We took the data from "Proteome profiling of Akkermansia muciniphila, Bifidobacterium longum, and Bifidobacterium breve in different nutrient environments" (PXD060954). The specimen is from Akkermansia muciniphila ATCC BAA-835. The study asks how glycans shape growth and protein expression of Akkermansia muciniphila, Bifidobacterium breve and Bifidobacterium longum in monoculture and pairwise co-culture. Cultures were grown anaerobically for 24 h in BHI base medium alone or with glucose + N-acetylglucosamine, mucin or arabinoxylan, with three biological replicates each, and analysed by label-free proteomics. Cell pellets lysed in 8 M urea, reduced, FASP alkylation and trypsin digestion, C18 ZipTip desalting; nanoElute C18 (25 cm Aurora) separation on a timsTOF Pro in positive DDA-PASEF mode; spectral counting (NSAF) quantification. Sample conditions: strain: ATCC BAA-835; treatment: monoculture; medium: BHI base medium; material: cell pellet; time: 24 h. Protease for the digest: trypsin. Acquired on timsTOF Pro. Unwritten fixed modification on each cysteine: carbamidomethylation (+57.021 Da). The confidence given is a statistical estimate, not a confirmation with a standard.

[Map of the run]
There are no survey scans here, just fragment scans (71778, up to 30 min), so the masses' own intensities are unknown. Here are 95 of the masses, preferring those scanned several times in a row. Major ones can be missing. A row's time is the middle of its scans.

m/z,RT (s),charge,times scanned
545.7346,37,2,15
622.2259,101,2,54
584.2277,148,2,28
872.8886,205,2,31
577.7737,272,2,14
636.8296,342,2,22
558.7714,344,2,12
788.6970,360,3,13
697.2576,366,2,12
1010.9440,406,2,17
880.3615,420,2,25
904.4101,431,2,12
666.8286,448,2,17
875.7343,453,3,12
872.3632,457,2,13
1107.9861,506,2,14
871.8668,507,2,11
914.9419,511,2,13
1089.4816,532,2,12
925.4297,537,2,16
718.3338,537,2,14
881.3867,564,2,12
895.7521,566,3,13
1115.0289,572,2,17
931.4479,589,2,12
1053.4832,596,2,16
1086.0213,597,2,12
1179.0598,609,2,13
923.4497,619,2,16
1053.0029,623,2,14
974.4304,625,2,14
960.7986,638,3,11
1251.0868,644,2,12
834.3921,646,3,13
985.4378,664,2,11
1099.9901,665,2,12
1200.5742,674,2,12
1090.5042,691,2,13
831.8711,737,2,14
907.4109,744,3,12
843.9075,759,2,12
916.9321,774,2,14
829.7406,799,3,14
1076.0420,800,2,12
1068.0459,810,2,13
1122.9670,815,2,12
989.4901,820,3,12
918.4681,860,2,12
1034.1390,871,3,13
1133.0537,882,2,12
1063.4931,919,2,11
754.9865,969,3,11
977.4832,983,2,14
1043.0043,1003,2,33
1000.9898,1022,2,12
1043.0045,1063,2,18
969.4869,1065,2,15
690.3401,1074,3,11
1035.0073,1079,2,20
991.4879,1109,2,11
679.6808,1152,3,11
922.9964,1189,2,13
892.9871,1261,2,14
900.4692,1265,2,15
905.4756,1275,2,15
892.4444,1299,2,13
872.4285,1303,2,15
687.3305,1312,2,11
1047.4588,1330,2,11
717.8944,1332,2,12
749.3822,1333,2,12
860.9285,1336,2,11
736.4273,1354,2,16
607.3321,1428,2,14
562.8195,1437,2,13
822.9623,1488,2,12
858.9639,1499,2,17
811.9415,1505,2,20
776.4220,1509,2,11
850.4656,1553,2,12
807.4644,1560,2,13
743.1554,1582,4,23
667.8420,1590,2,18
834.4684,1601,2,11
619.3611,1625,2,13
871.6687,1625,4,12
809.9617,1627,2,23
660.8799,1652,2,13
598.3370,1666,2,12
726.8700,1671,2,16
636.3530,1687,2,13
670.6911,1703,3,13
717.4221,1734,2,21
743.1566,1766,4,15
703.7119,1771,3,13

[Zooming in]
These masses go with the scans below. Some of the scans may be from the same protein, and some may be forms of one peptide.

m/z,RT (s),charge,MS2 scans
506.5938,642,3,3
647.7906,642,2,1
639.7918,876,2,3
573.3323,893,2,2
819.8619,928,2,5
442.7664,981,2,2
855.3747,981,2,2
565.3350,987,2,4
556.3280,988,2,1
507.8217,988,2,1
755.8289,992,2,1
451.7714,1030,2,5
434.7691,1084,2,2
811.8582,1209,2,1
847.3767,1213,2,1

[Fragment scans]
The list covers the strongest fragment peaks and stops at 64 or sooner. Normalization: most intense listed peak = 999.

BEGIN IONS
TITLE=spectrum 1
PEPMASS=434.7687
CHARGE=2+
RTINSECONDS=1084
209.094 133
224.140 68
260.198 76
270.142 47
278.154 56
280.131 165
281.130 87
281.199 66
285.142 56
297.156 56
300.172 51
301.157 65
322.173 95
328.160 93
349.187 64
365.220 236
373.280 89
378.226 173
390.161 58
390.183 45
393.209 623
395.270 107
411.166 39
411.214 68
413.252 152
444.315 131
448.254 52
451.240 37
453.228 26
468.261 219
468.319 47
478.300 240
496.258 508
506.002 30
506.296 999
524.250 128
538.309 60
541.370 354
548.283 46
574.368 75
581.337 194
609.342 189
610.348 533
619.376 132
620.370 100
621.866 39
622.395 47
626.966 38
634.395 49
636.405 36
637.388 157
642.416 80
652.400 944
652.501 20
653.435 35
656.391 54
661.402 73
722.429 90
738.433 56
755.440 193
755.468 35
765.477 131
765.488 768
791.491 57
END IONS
Peaks accounted for:
  260.198 y2
  373.280 y3
  444.315 y4
  541.370 y5
  755.440 y7
  378.226 y7++
  496.258 b5
  609.342 b6
  722.429 b7
  300.172 a3
  468.261 a5
Possible sequences:
1) LMT(-18.01)PALLK [moderate]
Protein: Uncharacterized protein (Amuc_1213, B2URF3), if the peptide is right

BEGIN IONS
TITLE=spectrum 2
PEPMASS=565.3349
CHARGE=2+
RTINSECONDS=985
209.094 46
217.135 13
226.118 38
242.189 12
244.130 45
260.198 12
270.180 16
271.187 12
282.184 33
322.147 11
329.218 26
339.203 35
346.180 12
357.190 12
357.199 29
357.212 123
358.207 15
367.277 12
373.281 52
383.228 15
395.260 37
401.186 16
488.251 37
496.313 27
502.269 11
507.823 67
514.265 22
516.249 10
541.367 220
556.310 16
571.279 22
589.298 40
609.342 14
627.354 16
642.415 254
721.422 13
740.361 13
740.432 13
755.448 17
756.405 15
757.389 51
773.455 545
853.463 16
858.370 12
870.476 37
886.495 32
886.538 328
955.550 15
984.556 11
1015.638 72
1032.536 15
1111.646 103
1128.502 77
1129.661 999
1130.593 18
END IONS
Peaks accounted for:
  260.198 y2
  373.281 y3
  541.367 y5
  271.187 y5++
  642.415 y6
  773.455 y7
  886.538 y8
  507.823 y9++
  244.130 b2
  357.212 b3
  488.251 b4
  589.298 b5
  757.389 b7
  870.476 b8
  755.448 y7-H2O
  226.118 b2-H2O
  339.203 b3-H2O
  571.279 b5-H2O
  740.361 b7-NH3
  329.218 a3
  1129.661 precursor
  346.180 int(LMT)
  383.228 int(TPAL)
  401.186 int(MTPA)
Possible sequences:
1) DKLMTPALLK [very high]
Protein: Uncharacterized protein (Amuc_1213, B2URF3)

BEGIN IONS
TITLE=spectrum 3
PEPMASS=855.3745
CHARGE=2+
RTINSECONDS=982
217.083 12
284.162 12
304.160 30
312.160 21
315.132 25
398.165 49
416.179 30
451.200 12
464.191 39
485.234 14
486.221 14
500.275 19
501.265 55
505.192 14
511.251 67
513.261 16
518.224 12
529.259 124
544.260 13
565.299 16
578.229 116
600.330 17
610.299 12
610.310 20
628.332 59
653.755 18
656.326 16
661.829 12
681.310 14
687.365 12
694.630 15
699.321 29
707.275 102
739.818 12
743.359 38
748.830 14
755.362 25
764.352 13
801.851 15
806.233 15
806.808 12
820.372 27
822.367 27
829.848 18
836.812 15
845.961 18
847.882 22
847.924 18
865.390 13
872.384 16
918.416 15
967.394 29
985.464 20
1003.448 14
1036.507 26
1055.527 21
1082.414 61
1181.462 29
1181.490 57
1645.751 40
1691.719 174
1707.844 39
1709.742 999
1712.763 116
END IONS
Peaks accounted for:
  304.160 y2
  464.191 y3
  578.229 y4
  707.275 y5
  820.372 y6
  967.394 y7
  1082.414 y8
  1181.490 y9
  315.132 b3
  416.179 b4
  529.259 b5
  628.332 b6
  743.359 b7
  398.165 b4-H2O
  511.251 b5-H2O
  610.310 b6-H2O
  872.384 b8-H2O
  985.464 b9-H2O
  501.265 a5
  600.330 a6
  1709.742 precursor
  505.192 int(DM(+15.99)LE)
Possible sequences:
1) AQDTIVDM(+15.99)LENCER [very high]
Protein: Uncharacterized protein (Amuc_1213, B2URF3)

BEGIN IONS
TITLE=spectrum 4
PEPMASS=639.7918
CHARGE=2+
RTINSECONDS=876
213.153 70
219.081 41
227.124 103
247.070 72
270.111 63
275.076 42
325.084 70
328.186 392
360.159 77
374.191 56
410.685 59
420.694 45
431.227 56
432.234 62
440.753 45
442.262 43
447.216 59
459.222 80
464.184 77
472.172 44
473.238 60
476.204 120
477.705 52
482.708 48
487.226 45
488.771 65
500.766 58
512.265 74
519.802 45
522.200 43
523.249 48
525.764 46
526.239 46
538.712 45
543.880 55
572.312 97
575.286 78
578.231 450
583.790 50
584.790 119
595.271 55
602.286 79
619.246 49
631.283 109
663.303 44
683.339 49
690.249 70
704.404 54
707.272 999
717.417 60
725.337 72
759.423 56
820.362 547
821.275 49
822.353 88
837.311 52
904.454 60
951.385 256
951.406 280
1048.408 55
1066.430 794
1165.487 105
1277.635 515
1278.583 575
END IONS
Compared with scan 3, the neutral mass is about 431.17 Da lighter. Shared peaks include scan 3's y3, y4, y5 and y6.
Peaks accounted for:
  464.184 y3
  578.231 y4
  707.272 y5
  820.362 y6
  410.685 y6++
  951.406 y7
  476.204 y7++
  1066.430 y8
  1165.487 y9
  328.186 b3
  459.222 b4
  572.312 b5
  690.249 y5-NH3
  1048.408 y8-H2O
  683.339 b6-H2O
  631.283 precursor-NH3++
  1278.583 precursor
  360.159 int(DML)
Possible sequences:
1) IVDMLENCER [very high]
Protein: Uncharacterized protein (Amuc_1213, B2URF3)

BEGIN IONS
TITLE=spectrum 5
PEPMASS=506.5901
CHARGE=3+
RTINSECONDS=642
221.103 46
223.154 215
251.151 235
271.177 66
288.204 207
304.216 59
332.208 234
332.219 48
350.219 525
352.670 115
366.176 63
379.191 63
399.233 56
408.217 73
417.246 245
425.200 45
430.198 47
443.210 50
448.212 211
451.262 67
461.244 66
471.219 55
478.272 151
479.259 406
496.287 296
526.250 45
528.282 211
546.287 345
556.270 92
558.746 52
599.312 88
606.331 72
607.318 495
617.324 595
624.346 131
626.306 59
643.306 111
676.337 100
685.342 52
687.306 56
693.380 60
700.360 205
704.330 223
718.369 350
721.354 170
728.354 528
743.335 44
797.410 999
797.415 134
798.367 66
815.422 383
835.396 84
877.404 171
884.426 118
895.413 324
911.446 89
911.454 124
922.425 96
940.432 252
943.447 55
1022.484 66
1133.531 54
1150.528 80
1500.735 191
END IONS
Peaks accounted for: no assignments
Possible sequences: not identified

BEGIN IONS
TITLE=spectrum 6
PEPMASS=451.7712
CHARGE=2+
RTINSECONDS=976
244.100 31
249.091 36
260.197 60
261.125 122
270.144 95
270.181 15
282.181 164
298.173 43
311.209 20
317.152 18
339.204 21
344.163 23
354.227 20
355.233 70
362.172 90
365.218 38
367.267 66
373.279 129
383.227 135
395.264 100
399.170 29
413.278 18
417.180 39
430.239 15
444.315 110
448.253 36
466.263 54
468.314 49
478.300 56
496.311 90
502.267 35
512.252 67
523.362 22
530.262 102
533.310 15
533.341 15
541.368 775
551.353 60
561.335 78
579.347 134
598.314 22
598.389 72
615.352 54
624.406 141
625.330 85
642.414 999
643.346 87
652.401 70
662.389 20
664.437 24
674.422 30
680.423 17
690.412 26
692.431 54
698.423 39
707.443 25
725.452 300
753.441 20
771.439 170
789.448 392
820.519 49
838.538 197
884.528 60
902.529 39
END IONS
Relative to scan 2, the neutral mass is about 227.13 Da lighter. Recurring here: scan 2's y2, y3, y5 and y6. Shifted by that mass: that scan's b4 to 261.125 (b2 here), b5 to 362.172 (b3 here), b7 to 530.262 (b5 here), b8 to 643.346 (b6 here).
Peaks accounted for:
  260.197 y2
  373.279 y3
  444.315 y4
  541.368 y5
  642.414 y6
  789.448 y7
  261.125 b2
  362.172 b3
  530.262 b5
  643.346 b6
  624.406 y6-H2O
  725.452 y7-CH4SO
  771.439 y7-H2O
  298.173 b3-CH4SO
  344.163 b3-H2O
  466.263 b5-CH4SO
  512.252 b5-H2O
  579.347 b6-CH4SO
  625.330 b6-H2O
  692.431 b7-CH4SO
  502.267 a5
  615.352 a6
  902.529 precursor
  249.091 int(M(+15.99)T)
  270.144 int(TPA)
  282.181 int(PAL)
  383.227 int(TPAL)
  395.264 int(PALL)
  417.180 int(M(+15.99)TPA)
Possible sequences:
1) LM(+15.99)TPALLK [very high]
Protein: Uncharacterized protein (Amuc_1213, B2URF3)

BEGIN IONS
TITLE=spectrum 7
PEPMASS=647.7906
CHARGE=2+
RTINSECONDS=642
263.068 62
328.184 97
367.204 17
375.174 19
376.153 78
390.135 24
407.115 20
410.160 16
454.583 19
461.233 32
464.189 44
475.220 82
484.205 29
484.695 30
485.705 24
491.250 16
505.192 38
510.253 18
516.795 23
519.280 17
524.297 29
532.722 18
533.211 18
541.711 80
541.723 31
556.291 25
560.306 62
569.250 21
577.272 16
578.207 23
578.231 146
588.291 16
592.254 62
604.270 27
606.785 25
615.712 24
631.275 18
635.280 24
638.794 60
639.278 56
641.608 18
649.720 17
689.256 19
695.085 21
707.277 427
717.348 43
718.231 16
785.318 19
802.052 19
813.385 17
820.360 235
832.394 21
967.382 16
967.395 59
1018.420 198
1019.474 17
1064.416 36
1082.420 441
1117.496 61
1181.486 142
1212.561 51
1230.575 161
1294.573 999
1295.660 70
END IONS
Against scan 4, this peptide measures about 16.00 Da heavier. Shared peaks include scan 4's b3, y3, y4, y5 and y6. Shifted by that mass, divided by the ion's charge: that scan's b4 to 475.220, y7 to 967.395, y7++ to 484.205, y8 to 1082.420, y9 to 1181.486.
Peaks accounted for:
  464.189 y3
  578.231 y4
  707.277 y5
  820.360 y6
  967.395 y7
  484.205 y7++
  1082.420 y8
  541.711 y8++
  1181.486 y9
  328.184 b3
  475.220 b4
  717.348 b6
  689.256 y5-H2O
  1018.420 y8-CH4SO
  1064.416 y8-H2O
  1117.496 y9-CH4SO
  813.385 b7-H2O
  638.794 precursor-H2O++
  639.278 precursor-NH3++
  1294.573 precursor
  263.068 int(DM(+15.99))
  376.153 int(DM(+15.99)L)
  505.192 int(DM(+15.99)LE)
Possible sequences:
1) IVDM(+15.99)LENCER [very high]
Protein: Uncharacterized protein (Amuc_1213, B2URF3)

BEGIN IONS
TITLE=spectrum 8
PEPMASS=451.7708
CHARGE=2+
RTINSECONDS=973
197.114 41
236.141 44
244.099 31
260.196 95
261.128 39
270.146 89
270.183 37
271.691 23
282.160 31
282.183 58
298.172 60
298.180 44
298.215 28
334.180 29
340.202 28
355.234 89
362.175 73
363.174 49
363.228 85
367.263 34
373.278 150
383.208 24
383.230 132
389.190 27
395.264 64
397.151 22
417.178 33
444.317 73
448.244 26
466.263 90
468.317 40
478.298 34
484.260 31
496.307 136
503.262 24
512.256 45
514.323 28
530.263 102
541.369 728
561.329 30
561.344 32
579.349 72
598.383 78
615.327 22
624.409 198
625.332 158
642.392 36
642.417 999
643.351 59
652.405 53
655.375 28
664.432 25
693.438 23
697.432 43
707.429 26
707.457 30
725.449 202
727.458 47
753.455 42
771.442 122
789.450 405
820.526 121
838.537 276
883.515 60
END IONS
The same precursor as scan 6 and at about the same time. Shared peaks include that scan's b5, b6, y2, y3, y4, y5, y6 and y7.
Peaks accounted for:
  260.196 y2
  373.278 y3
  444.317 y4
  541.369 y5
  642.417 y6
  789.450 y7
  261.128 b2
  362.175 b3
  530.263 b5
  643.351 b6
  624.409 y6-H2O
  725.449 y7-CH4SO
  771.442 y7-H2O
  466.263 b5-CH4SO
  512.256 b5-H2O
  579.349 b6-CH4SO
  625.332 b6-H2O
  334.180 a3
  270.146 int(TPA)
  282.183 int(PAL)
  383.230 int(TPAL)
  395.264 int(PALL)
  417.178 int(M(+15.99)TPA)
Possible sequences:
1) LM(+15.99)TPALLK [very high]
Protein: Uncharacterized protein (Amuc_1213, B2URF3)

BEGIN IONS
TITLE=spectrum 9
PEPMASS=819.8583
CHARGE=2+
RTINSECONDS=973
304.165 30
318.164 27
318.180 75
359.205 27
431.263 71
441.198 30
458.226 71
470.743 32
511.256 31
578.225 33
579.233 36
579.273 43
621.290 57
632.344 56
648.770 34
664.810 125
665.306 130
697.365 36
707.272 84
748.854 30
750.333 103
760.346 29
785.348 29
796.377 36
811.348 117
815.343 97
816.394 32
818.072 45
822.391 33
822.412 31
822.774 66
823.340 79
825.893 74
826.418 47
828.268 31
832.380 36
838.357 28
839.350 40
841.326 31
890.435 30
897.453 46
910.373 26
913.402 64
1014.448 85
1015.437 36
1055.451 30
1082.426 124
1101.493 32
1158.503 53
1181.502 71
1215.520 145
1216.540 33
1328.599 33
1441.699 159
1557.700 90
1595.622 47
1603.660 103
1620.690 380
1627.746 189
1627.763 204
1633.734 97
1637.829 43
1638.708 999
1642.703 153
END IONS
Compared with scan 3, the neutral mass is about 71.03 Da lighter. Recurring here: scan 3's y2, y4, y5, y8 and y9. Shifted by that mass: scan 3's b5 to 458.226 (b4 here).
Peaks accounted for:
  304.165 y2
  578.225 y4
  707.272 y5
  1082.426 y8
  1181.502 y9
  458.226 b4
  441.198 b4-NH3
  1158.503 b10-NH3
  811.348 precursor-NH3++
  1638.708 precursor
Possible sequences:
1) QDTIVDM(+15.99)LENCER [low]
Protein: Uncharacterized protein (Amuc_1213, B2URF3), if the peptide is right

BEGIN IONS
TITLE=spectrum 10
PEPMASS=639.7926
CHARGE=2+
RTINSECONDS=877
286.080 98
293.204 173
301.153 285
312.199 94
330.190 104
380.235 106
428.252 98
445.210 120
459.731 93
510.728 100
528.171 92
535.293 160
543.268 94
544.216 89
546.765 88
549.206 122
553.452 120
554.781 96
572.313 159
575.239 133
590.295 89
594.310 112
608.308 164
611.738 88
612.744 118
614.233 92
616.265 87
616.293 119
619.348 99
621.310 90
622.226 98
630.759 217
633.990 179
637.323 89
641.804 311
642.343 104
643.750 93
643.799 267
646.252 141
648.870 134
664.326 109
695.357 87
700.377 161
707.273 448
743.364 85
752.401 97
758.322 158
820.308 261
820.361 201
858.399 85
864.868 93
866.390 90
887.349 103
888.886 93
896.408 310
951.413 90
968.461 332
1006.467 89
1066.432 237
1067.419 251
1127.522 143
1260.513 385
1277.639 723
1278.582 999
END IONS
Same precursor as scan 4 and at about the same time. The peaks in common include scan 4's b5, y5, y6, y7 and y8.
Peaks accounted for:
  707.273 y5
  820.361 y6
  951.413 y7
  1066.432 y8
  572.313 b5
  1278.582 precursor
Possible sequences:
1) IVDMLENCER [moderate]
Protein: Uncharacterized protein (Amuc_1213, B2URF3), if the peptide is right

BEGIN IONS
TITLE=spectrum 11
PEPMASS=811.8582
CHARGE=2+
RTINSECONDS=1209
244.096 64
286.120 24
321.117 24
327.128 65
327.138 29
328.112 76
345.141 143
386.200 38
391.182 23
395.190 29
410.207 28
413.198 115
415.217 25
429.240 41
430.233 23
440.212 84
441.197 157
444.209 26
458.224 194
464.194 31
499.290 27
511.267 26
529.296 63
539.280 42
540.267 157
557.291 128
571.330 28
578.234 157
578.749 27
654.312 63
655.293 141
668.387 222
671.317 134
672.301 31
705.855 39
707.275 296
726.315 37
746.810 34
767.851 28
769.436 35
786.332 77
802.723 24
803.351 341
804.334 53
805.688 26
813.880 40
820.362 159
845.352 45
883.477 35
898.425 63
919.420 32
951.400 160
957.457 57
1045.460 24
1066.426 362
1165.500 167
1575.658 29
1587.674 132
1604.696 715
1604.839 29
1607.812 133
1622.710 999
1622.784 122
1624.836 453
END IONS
Compared with scan 4, this peptide measures about 344.13 Da heavier. The peaks in common include that scan's y3, y4, y5, y6, y7, y8 and y9. Shifted by that mass: that scan's b4 to 803.351 (b7 here).
Peaks accounted for:
  464.194 y3
  578.234 y4
  707.275 y5
  820.362 y6
  951.400 y7
  1066.426 y8
  1165.500 y9
  244.096 b2
  345.141 b3
  458.224 b4
  557.291 b5
  803.351 b7
  327.128 b3-H2O
  328.112 b3-NH3
  440.212 b4-H2O
  441.197 b4-NH3
  539.280 b5-H2O
  540.267 b5-NH3
  654.312 b6-H2O
  655.293 b6-NH3
  786.332 b7-NH3
  898.425 b8-H2O
  529.296 a5
  1622.710 precursor
Possible sequences:
1) QDTIVDMLENCER [very high]
Protein: Uncharacterized protein (Amuc_1213, B2URF3)

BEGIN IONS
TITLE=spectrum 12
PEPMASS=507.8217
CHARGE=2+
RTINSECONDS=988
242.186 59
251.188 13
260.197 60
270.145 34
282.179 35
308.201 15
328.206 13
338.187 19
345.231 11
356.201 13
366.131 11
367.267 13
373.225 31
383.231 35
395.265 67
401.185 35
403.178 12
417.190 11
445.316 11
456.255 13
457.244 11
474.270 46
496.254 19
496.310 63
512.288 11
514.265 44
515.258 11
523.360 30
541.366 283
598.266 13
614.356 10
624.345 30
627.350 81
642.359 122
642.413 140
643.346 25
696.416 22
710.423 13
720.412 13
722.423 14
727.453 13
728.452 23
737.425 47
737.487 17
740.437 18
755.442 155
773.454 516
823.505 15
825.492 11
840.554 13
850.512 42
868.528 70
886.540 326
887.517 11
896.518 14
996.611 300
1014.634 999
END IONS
Compared with scan 2, this peptide measures about 115.03 Da lighter. Shared peaks include scan 2's y2, y5, y6, y7 and y8. Moved by the same mass: scan 2's b3 to 242.186 (b2 here), b4 to 373.225 (b3 here), b5 to 474.270 (b4 here), b7 to 642.359 (b6 here), b8 to 755.442 (b7 here).
Peaks accounted for:
  260.197 y2
  541.366 y5
  642.413 y6
  773.454 y7
  886.540 y8
  242.186 b2
  373.225 b3
  474.270 b4
  642.359 b6
  755.442 b7
  868.528 b8
  356.201 b3-NH3
  456.255 b4-H2O
  457.244 b4-NH3
  624.345 b6-H2O
  737.425 b7-H2O
  850.512 b8-H2O
  345.231 a3
  727.453 a7
  1014.634 precursor
  270.145 int(TPA)
  282.179 int(PAL)
  395.265 int(PALL)
  401.185 int(MTPA)
Possible sequences:
1) KLMTPALLK [very high]
Protein: Uncharacterized protein (Amuc_1213, B2URF3)

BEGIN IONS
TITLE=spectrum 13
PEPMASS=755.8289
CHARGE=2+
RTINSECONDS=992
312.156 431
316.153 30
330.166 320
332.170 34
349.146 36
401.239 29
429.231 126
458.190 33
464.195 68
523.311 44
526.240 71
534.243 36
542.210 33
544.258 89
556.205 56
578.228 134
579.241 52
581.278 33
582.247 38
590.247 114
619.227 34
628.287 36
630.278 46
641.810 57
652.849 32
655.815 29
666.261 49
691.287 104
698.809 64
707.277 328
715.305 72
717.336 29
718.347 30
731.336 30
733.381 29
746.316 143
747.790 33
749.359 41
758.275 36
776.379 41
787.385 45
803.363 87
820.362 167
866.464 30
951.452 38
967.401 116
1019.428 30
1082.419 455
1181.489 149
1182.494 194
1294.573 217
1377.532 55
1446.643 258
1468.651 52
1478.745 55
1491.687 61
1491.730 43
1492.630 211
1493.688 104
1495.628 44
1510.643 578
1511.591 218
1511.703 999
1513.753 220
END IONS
Against scan 3, the neutral mass is about 199.09 Da lighter. The peaks in common include that scan's y3, y4, y5, y6, y7, y8 and y9. Moved by the same mass: that scan's b5 to 330.166 (b3 here), b6 to 429.231 (b4 here), b7 to 544.258 (b5 here).
Peaks accounted for:
  464.195 y3
  578.228 y4
  707.277 y5
  820.362 y6
  967.401 y7
  1082.419 y8
  1181.489 y9
  1294.573 y10
  330.166 b3
  429.231 b4
  544.258 b5
  691.287 b6
  582.247 y9-H2O++
  312.156 b3-H2O
  401.239 a4
  1510.643 precursor
  1182.494 y9 M+1
Possible sequences:
1) DTIVDM(+15.99)LENCER [very high]
Protein: Uncharacterized protein (Amuc_1213, B2URF3)

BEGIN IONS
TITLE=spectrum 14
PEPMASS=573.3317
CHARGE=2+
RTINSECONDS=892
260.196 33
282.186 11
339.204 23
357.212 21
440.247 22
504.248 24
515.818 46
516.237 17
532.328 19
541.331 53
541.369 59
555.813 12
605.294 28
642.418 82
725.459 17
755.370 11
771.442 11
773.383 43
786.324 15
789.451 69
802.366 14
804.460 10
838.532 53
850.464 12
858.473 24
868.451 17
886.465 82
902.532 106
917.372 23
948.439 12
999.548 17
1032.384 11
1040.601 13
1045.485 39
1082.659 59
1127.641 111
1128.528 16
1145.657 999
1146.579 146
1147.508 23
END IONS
Relative to scan 2, this peptide measures about 15.99 Da heavier. Recurring here: that scan's b3, y2, y5 and y6. Shifted by that mass: that scan's b4 to 504.248, b5 to 605.294, b7 to 773.383, b8 to 886.465, y7 to 789.451.
Peaks accounted for:
  260.196 y2
  541.369 y5
  642.418 y6
  789.451 y7
  902.532 y8
  515.818 y9++
  357.212 b3
  504.248 b4
  605.294 b5
  773.383 b7
  886.465 b8
  999.548 b9
  771.442 y7-H2O
  838.532 y8-CH4SO
  339.204 b3-H2O
  440.247 b4-CH4SO
  755.370 b7-H2O
  868.451 b8-H2O
  858.473 a8
  541.331 precursor-CH4SO++
  1145.657 precursor
Possible sequences:
1) DKLM(+15.99)TPALLK [very high]
Protein: Uncharacterized protein (Amuc_1213, B2URF3)

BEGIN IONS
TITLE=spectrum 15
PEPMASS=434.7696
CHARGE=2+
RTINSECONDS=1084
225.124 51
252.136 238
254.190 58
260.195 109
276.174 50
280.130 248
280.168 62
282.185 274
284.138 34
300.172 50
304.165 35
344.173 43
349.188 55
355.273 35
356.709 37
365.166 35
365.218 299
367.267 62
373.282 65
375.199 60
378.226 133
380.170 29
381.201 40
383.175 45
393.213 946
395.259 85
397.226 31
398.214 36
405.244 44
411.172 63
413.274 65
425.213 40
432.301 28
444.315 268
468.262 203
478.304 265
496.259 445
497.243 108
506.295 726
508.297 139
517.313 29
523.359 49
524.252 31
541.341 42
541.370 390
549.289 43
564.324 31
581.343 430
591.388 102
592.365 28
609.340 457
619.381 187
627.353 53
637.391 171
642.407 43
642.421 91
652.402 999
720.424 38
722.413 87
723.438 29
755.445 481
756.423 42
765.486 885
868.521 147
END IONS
Against scan 8, this peptide measures about 34.00 Da lighter. Recurring here: that scan's y2, y3, y4 and y5. Moved by the same mass: scan 8's b5 to 496.259, b6 to 609.340, y7 to 755.445.
Peaks accounted for:
  260.195 y2
  373.282 y3
  444.315 y4
  541.370 y5
  755.445 y7
  378.226 y7++
  496.259 b5
  609.340 b6
  300.172 a3
  468.262 a5
  581.343 a6
  252.136 int(T(-18.01)PA)
  365.218 int(T(-18.01)PAL)
  383.175 int(MT(-18.01)PA)
Possible sequences:
1) LMT(-18.01)PALLK [high]
Protein: Uncharacterized protein (Amuc_1213, B2URF3)

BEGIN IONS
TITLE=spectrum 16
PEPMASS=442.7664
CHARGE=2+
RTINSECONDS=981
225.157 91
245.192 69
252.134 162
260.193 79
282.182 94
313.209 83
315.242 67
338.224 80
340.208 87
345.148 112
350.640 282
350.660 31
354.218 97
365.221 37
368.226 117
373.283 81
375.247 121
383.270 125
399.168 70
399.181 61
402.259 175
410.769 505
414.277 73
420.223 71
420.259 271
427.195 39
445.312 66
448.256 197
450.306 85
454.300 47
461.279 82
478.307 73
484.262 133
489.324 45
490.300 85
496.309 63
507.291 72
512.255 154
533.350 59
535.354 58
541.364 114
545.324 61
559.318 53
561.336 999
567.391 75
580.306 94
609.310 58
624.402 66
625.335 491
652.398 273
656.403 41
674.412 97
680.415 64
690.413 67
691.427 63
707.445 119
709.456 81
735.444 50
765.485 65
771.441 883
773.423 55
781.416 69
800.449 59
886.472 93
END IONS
Relative to scan 15, this peptide measures about 15.99 Da heavier. Recurring here: scan 15's y2, y3 and y5. Shifted by that mass: that scan's b5 to 512.255, b6 to 625.335, y7 to 771.441.
Peaks accounted for:
  260.193 y2
  373.283 y3
  541.364 y5
  624.402 y6
  771.441 y7
  512.255 b5
  625.335 b6
  707.445 y7-CH4SO
  448.256 b5-CH4SO
  561.336 b6-CH4SO
  410.769 precursor-CH4SO++
  252.134 int(T(-18.01)PA)
  282.182 int(PAL)
  399.168 int(M(+15.99)T(-18.01)PA)
Possible sequences:
1) LM(+15.99)T(-18.01)PALLK [high]
Protein: Uncharacterized protein (Amuc_1213, B2URF3)

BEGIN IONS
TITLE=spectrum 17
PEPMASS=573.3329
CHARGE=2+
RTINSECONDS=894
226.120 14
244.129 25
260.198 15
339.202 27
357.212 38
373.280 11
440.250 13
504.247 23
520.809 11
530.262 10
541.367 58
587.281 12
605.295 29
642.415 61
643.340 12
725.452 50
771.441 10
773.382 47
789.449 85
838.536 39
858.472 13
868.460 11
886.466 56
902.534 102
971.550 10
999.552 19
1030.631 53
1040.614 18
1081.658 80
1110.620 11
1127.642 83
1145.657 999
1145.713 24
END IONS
Same precursor as scan 14 and at about the same time. The peaks in common include scan 14's b7, b8, b9, y2, y5, y6, y7 and y8.
Peaks accounted for:
  260.198 y2
  373.280 y3
  541.367 y5
  642.415 y6
  789.449 y7
  902.534 y8
  1030.631 y9
  244.129 b2
  357.212 b3
  504.247 b4
  605.295 b5
  773.382 b7
  886.466 b8
  999.552 b9
  725.452 y7-CH4SO
  771.441 y7-H2O
  838.536 y8-CH4SO
  226.120 b2-H2O
  339.202 b3-H2O
  440.250 b4-CH4SO
  587.281 b5-H2O
  868.460 b8-H2O
  858.472 a8
  971.550 a9
  1145.657 precursor
Possible sequences:
1) DKLM(+15.99)TPALLK [very high]
Protein: Uncharacterized protein (Amuc_1213, B2URF3)

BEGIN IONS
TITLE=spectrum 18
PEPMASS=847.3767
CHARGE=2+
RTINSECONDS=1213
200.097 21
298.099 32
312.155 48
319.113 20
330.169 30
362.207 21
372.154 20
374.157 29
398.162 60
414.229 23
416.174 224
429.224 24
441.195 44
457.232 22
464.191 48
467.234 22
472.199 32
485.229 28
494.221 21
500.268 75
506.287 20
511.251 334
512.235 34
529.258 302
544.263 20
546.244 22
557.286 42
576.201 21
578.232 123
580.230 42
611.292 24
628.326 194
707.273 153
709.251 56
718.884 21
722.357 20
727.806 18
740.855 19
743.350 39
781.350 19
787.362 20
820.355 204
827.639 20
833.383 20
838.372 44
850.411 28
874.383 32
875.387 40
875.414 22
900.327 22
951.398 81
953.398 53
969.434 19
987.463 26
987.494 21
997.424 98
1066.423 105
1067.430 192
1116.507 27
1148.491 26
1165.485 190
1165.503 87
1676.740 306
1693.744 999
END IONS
Against scan 3, this peptide measures about 16.00 Da lighter. Shared peaks include scan 3's b4, b5, b6, b7, y3, y4, y5 and y6. Shifted by that mass: scan 3's y7 to 951.398, y8 to 1066.423, y9 to 1165.503.
Peaks accounted for:
  464.191 y3
  578.232 y4
  707.273 y5
  820.355 y6
  951.398 y7
  1066.423 y8
  1165.503 y9
  416.174 b4
  529.258 b5
  628.326 b6
  743.350 b7
  874.383 b8
  987.463 b9
  1116.507 b10
  298.099 b3-NH3
  398.162 b4-H2O
  511.251 b5-H2O
  512.235 b5-NH3
  611.292 b6-NH3
  838.372 precursor-H2O++
  1693.744 precursor
Possible sequences:
1) AQDTIVDMLENCER [very high]
Protein: Uncharacterized protein (Amuc_1213, B2URF3)

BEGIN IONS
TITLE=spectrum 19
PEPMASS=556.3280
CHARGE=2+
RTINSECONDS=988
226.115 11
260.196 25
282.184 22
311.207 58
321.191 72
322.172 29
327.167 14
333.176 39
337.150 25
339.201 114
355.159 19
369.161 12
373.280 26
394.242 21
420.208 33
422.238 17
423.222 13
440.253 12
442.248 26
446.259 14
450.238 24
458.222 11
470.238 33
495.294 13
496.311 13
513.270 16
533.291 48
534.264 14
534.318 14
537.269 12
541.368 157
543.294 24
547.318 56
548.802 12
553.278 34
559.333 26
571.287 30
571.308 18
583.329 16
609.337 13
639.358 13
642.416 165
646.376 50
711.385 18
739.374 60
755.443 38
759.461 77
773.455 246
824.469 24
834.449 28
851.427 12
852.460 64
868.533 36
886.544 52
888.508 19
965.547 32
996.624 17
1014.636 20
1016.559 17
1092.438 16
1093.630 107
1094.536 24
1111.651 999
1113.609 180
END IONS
Compared with scan 2, this peptide measures about 18.01 Da lighter. Recurring here: scan 2's y2, y3, y5, y6, y7 and y8. Moved by the same mass: scan 2's b2 to 226.115, b3 to 339.201, b4 to 470.238, b5 to 571.287, b7 to 739.374.
Peaks accounted for:
  260.196 y2
  373.280 y3
  541.368 y5
  642.416 y6
  773.455 y7
  886.544 y8
  1014.636 y9
  226.115 b2
  339.201 b3
  470.238 b4
  571.287 b5
  739.374 b7
  852.460 b8
  965.547 b9
  755.443 y7-H2O
  868.533 y8-H2O
  996.624 y9-H2O
  321.191 b3-H2O
  322.172 b3-NH3
  553.278 b5-H2O
  834.449 b8-H2O
  311.207 a3
  442.248 a4
  543.294 a5
  711.385 a7
  824.469 a8
  547.318 precursor-H2O++
  1111.651 precursor
Possible sequences:
1) D(-18.01)KLMTPALLK [high]
Protein: Uncharacterized protein (Amuc_1213, B2URF3)

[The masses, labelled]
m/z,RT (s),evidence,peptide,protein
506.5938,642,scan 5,unknown,-
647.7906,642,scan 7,IVDM(+15.99)LENCER,Uncharacterized protein (B2URF3)
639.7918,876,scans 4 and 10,IVDMLENCER,Uncharacterized protein (B2URF3)
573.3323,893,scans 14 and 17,DKLM(+15.99)TPALLK,Uncharacterized protein (B2URF3)
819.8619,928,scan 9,QDTIVDM(+15.99)LENCER (uncertain),"Uncharacterized protein (B2URF3), if the peptide is right"
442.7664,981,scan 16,LM(+15.99)T(-18.01)PALLK,Uncharacterized protein (B2URF3)
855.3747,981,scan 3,AQDTIVDM(+15.99)LENCER,Uncharacterized protein (B2URF3)
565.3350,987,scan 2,DKLMTPALLK,Uncharacterized protein (B2URF3)
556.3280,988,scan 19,D(-18.01)KLMTPALLK,Uncharacterized protein (B2URF3)
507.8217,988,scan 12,KLMTPALLK,Uncharacterized protein (B2URF3)
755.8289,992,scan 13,DTIVDM(+15.99)LENCER,Uncharacterized protein (B2URF3)
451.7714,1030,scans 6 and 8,LM(+15.99)TPALLK,Uncharacterized protein (B2URF3)
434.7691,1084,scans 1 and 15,LMT(-18.01)PALLK,Uncharacterized protein (B2URF3)
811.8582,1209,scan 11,QDTIVDMLENCER,Uncharacterized protein (B2URF3)
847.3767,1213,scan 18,AQDTIVDMLENCER,Uncharacterized protein (B2URF3)

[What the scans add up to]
- Scans 2, 3, 4, 6, 7, 8, 11, 12, 13, 14, 15, 16, 17, 18 and 19: 7 peptides of Uncharacterized protein (Amuc_1213, B2URF3). These scans cover residues 95-108 and 112-121 of its 147 residues. Scans 1, 9 and 10 may belong here too.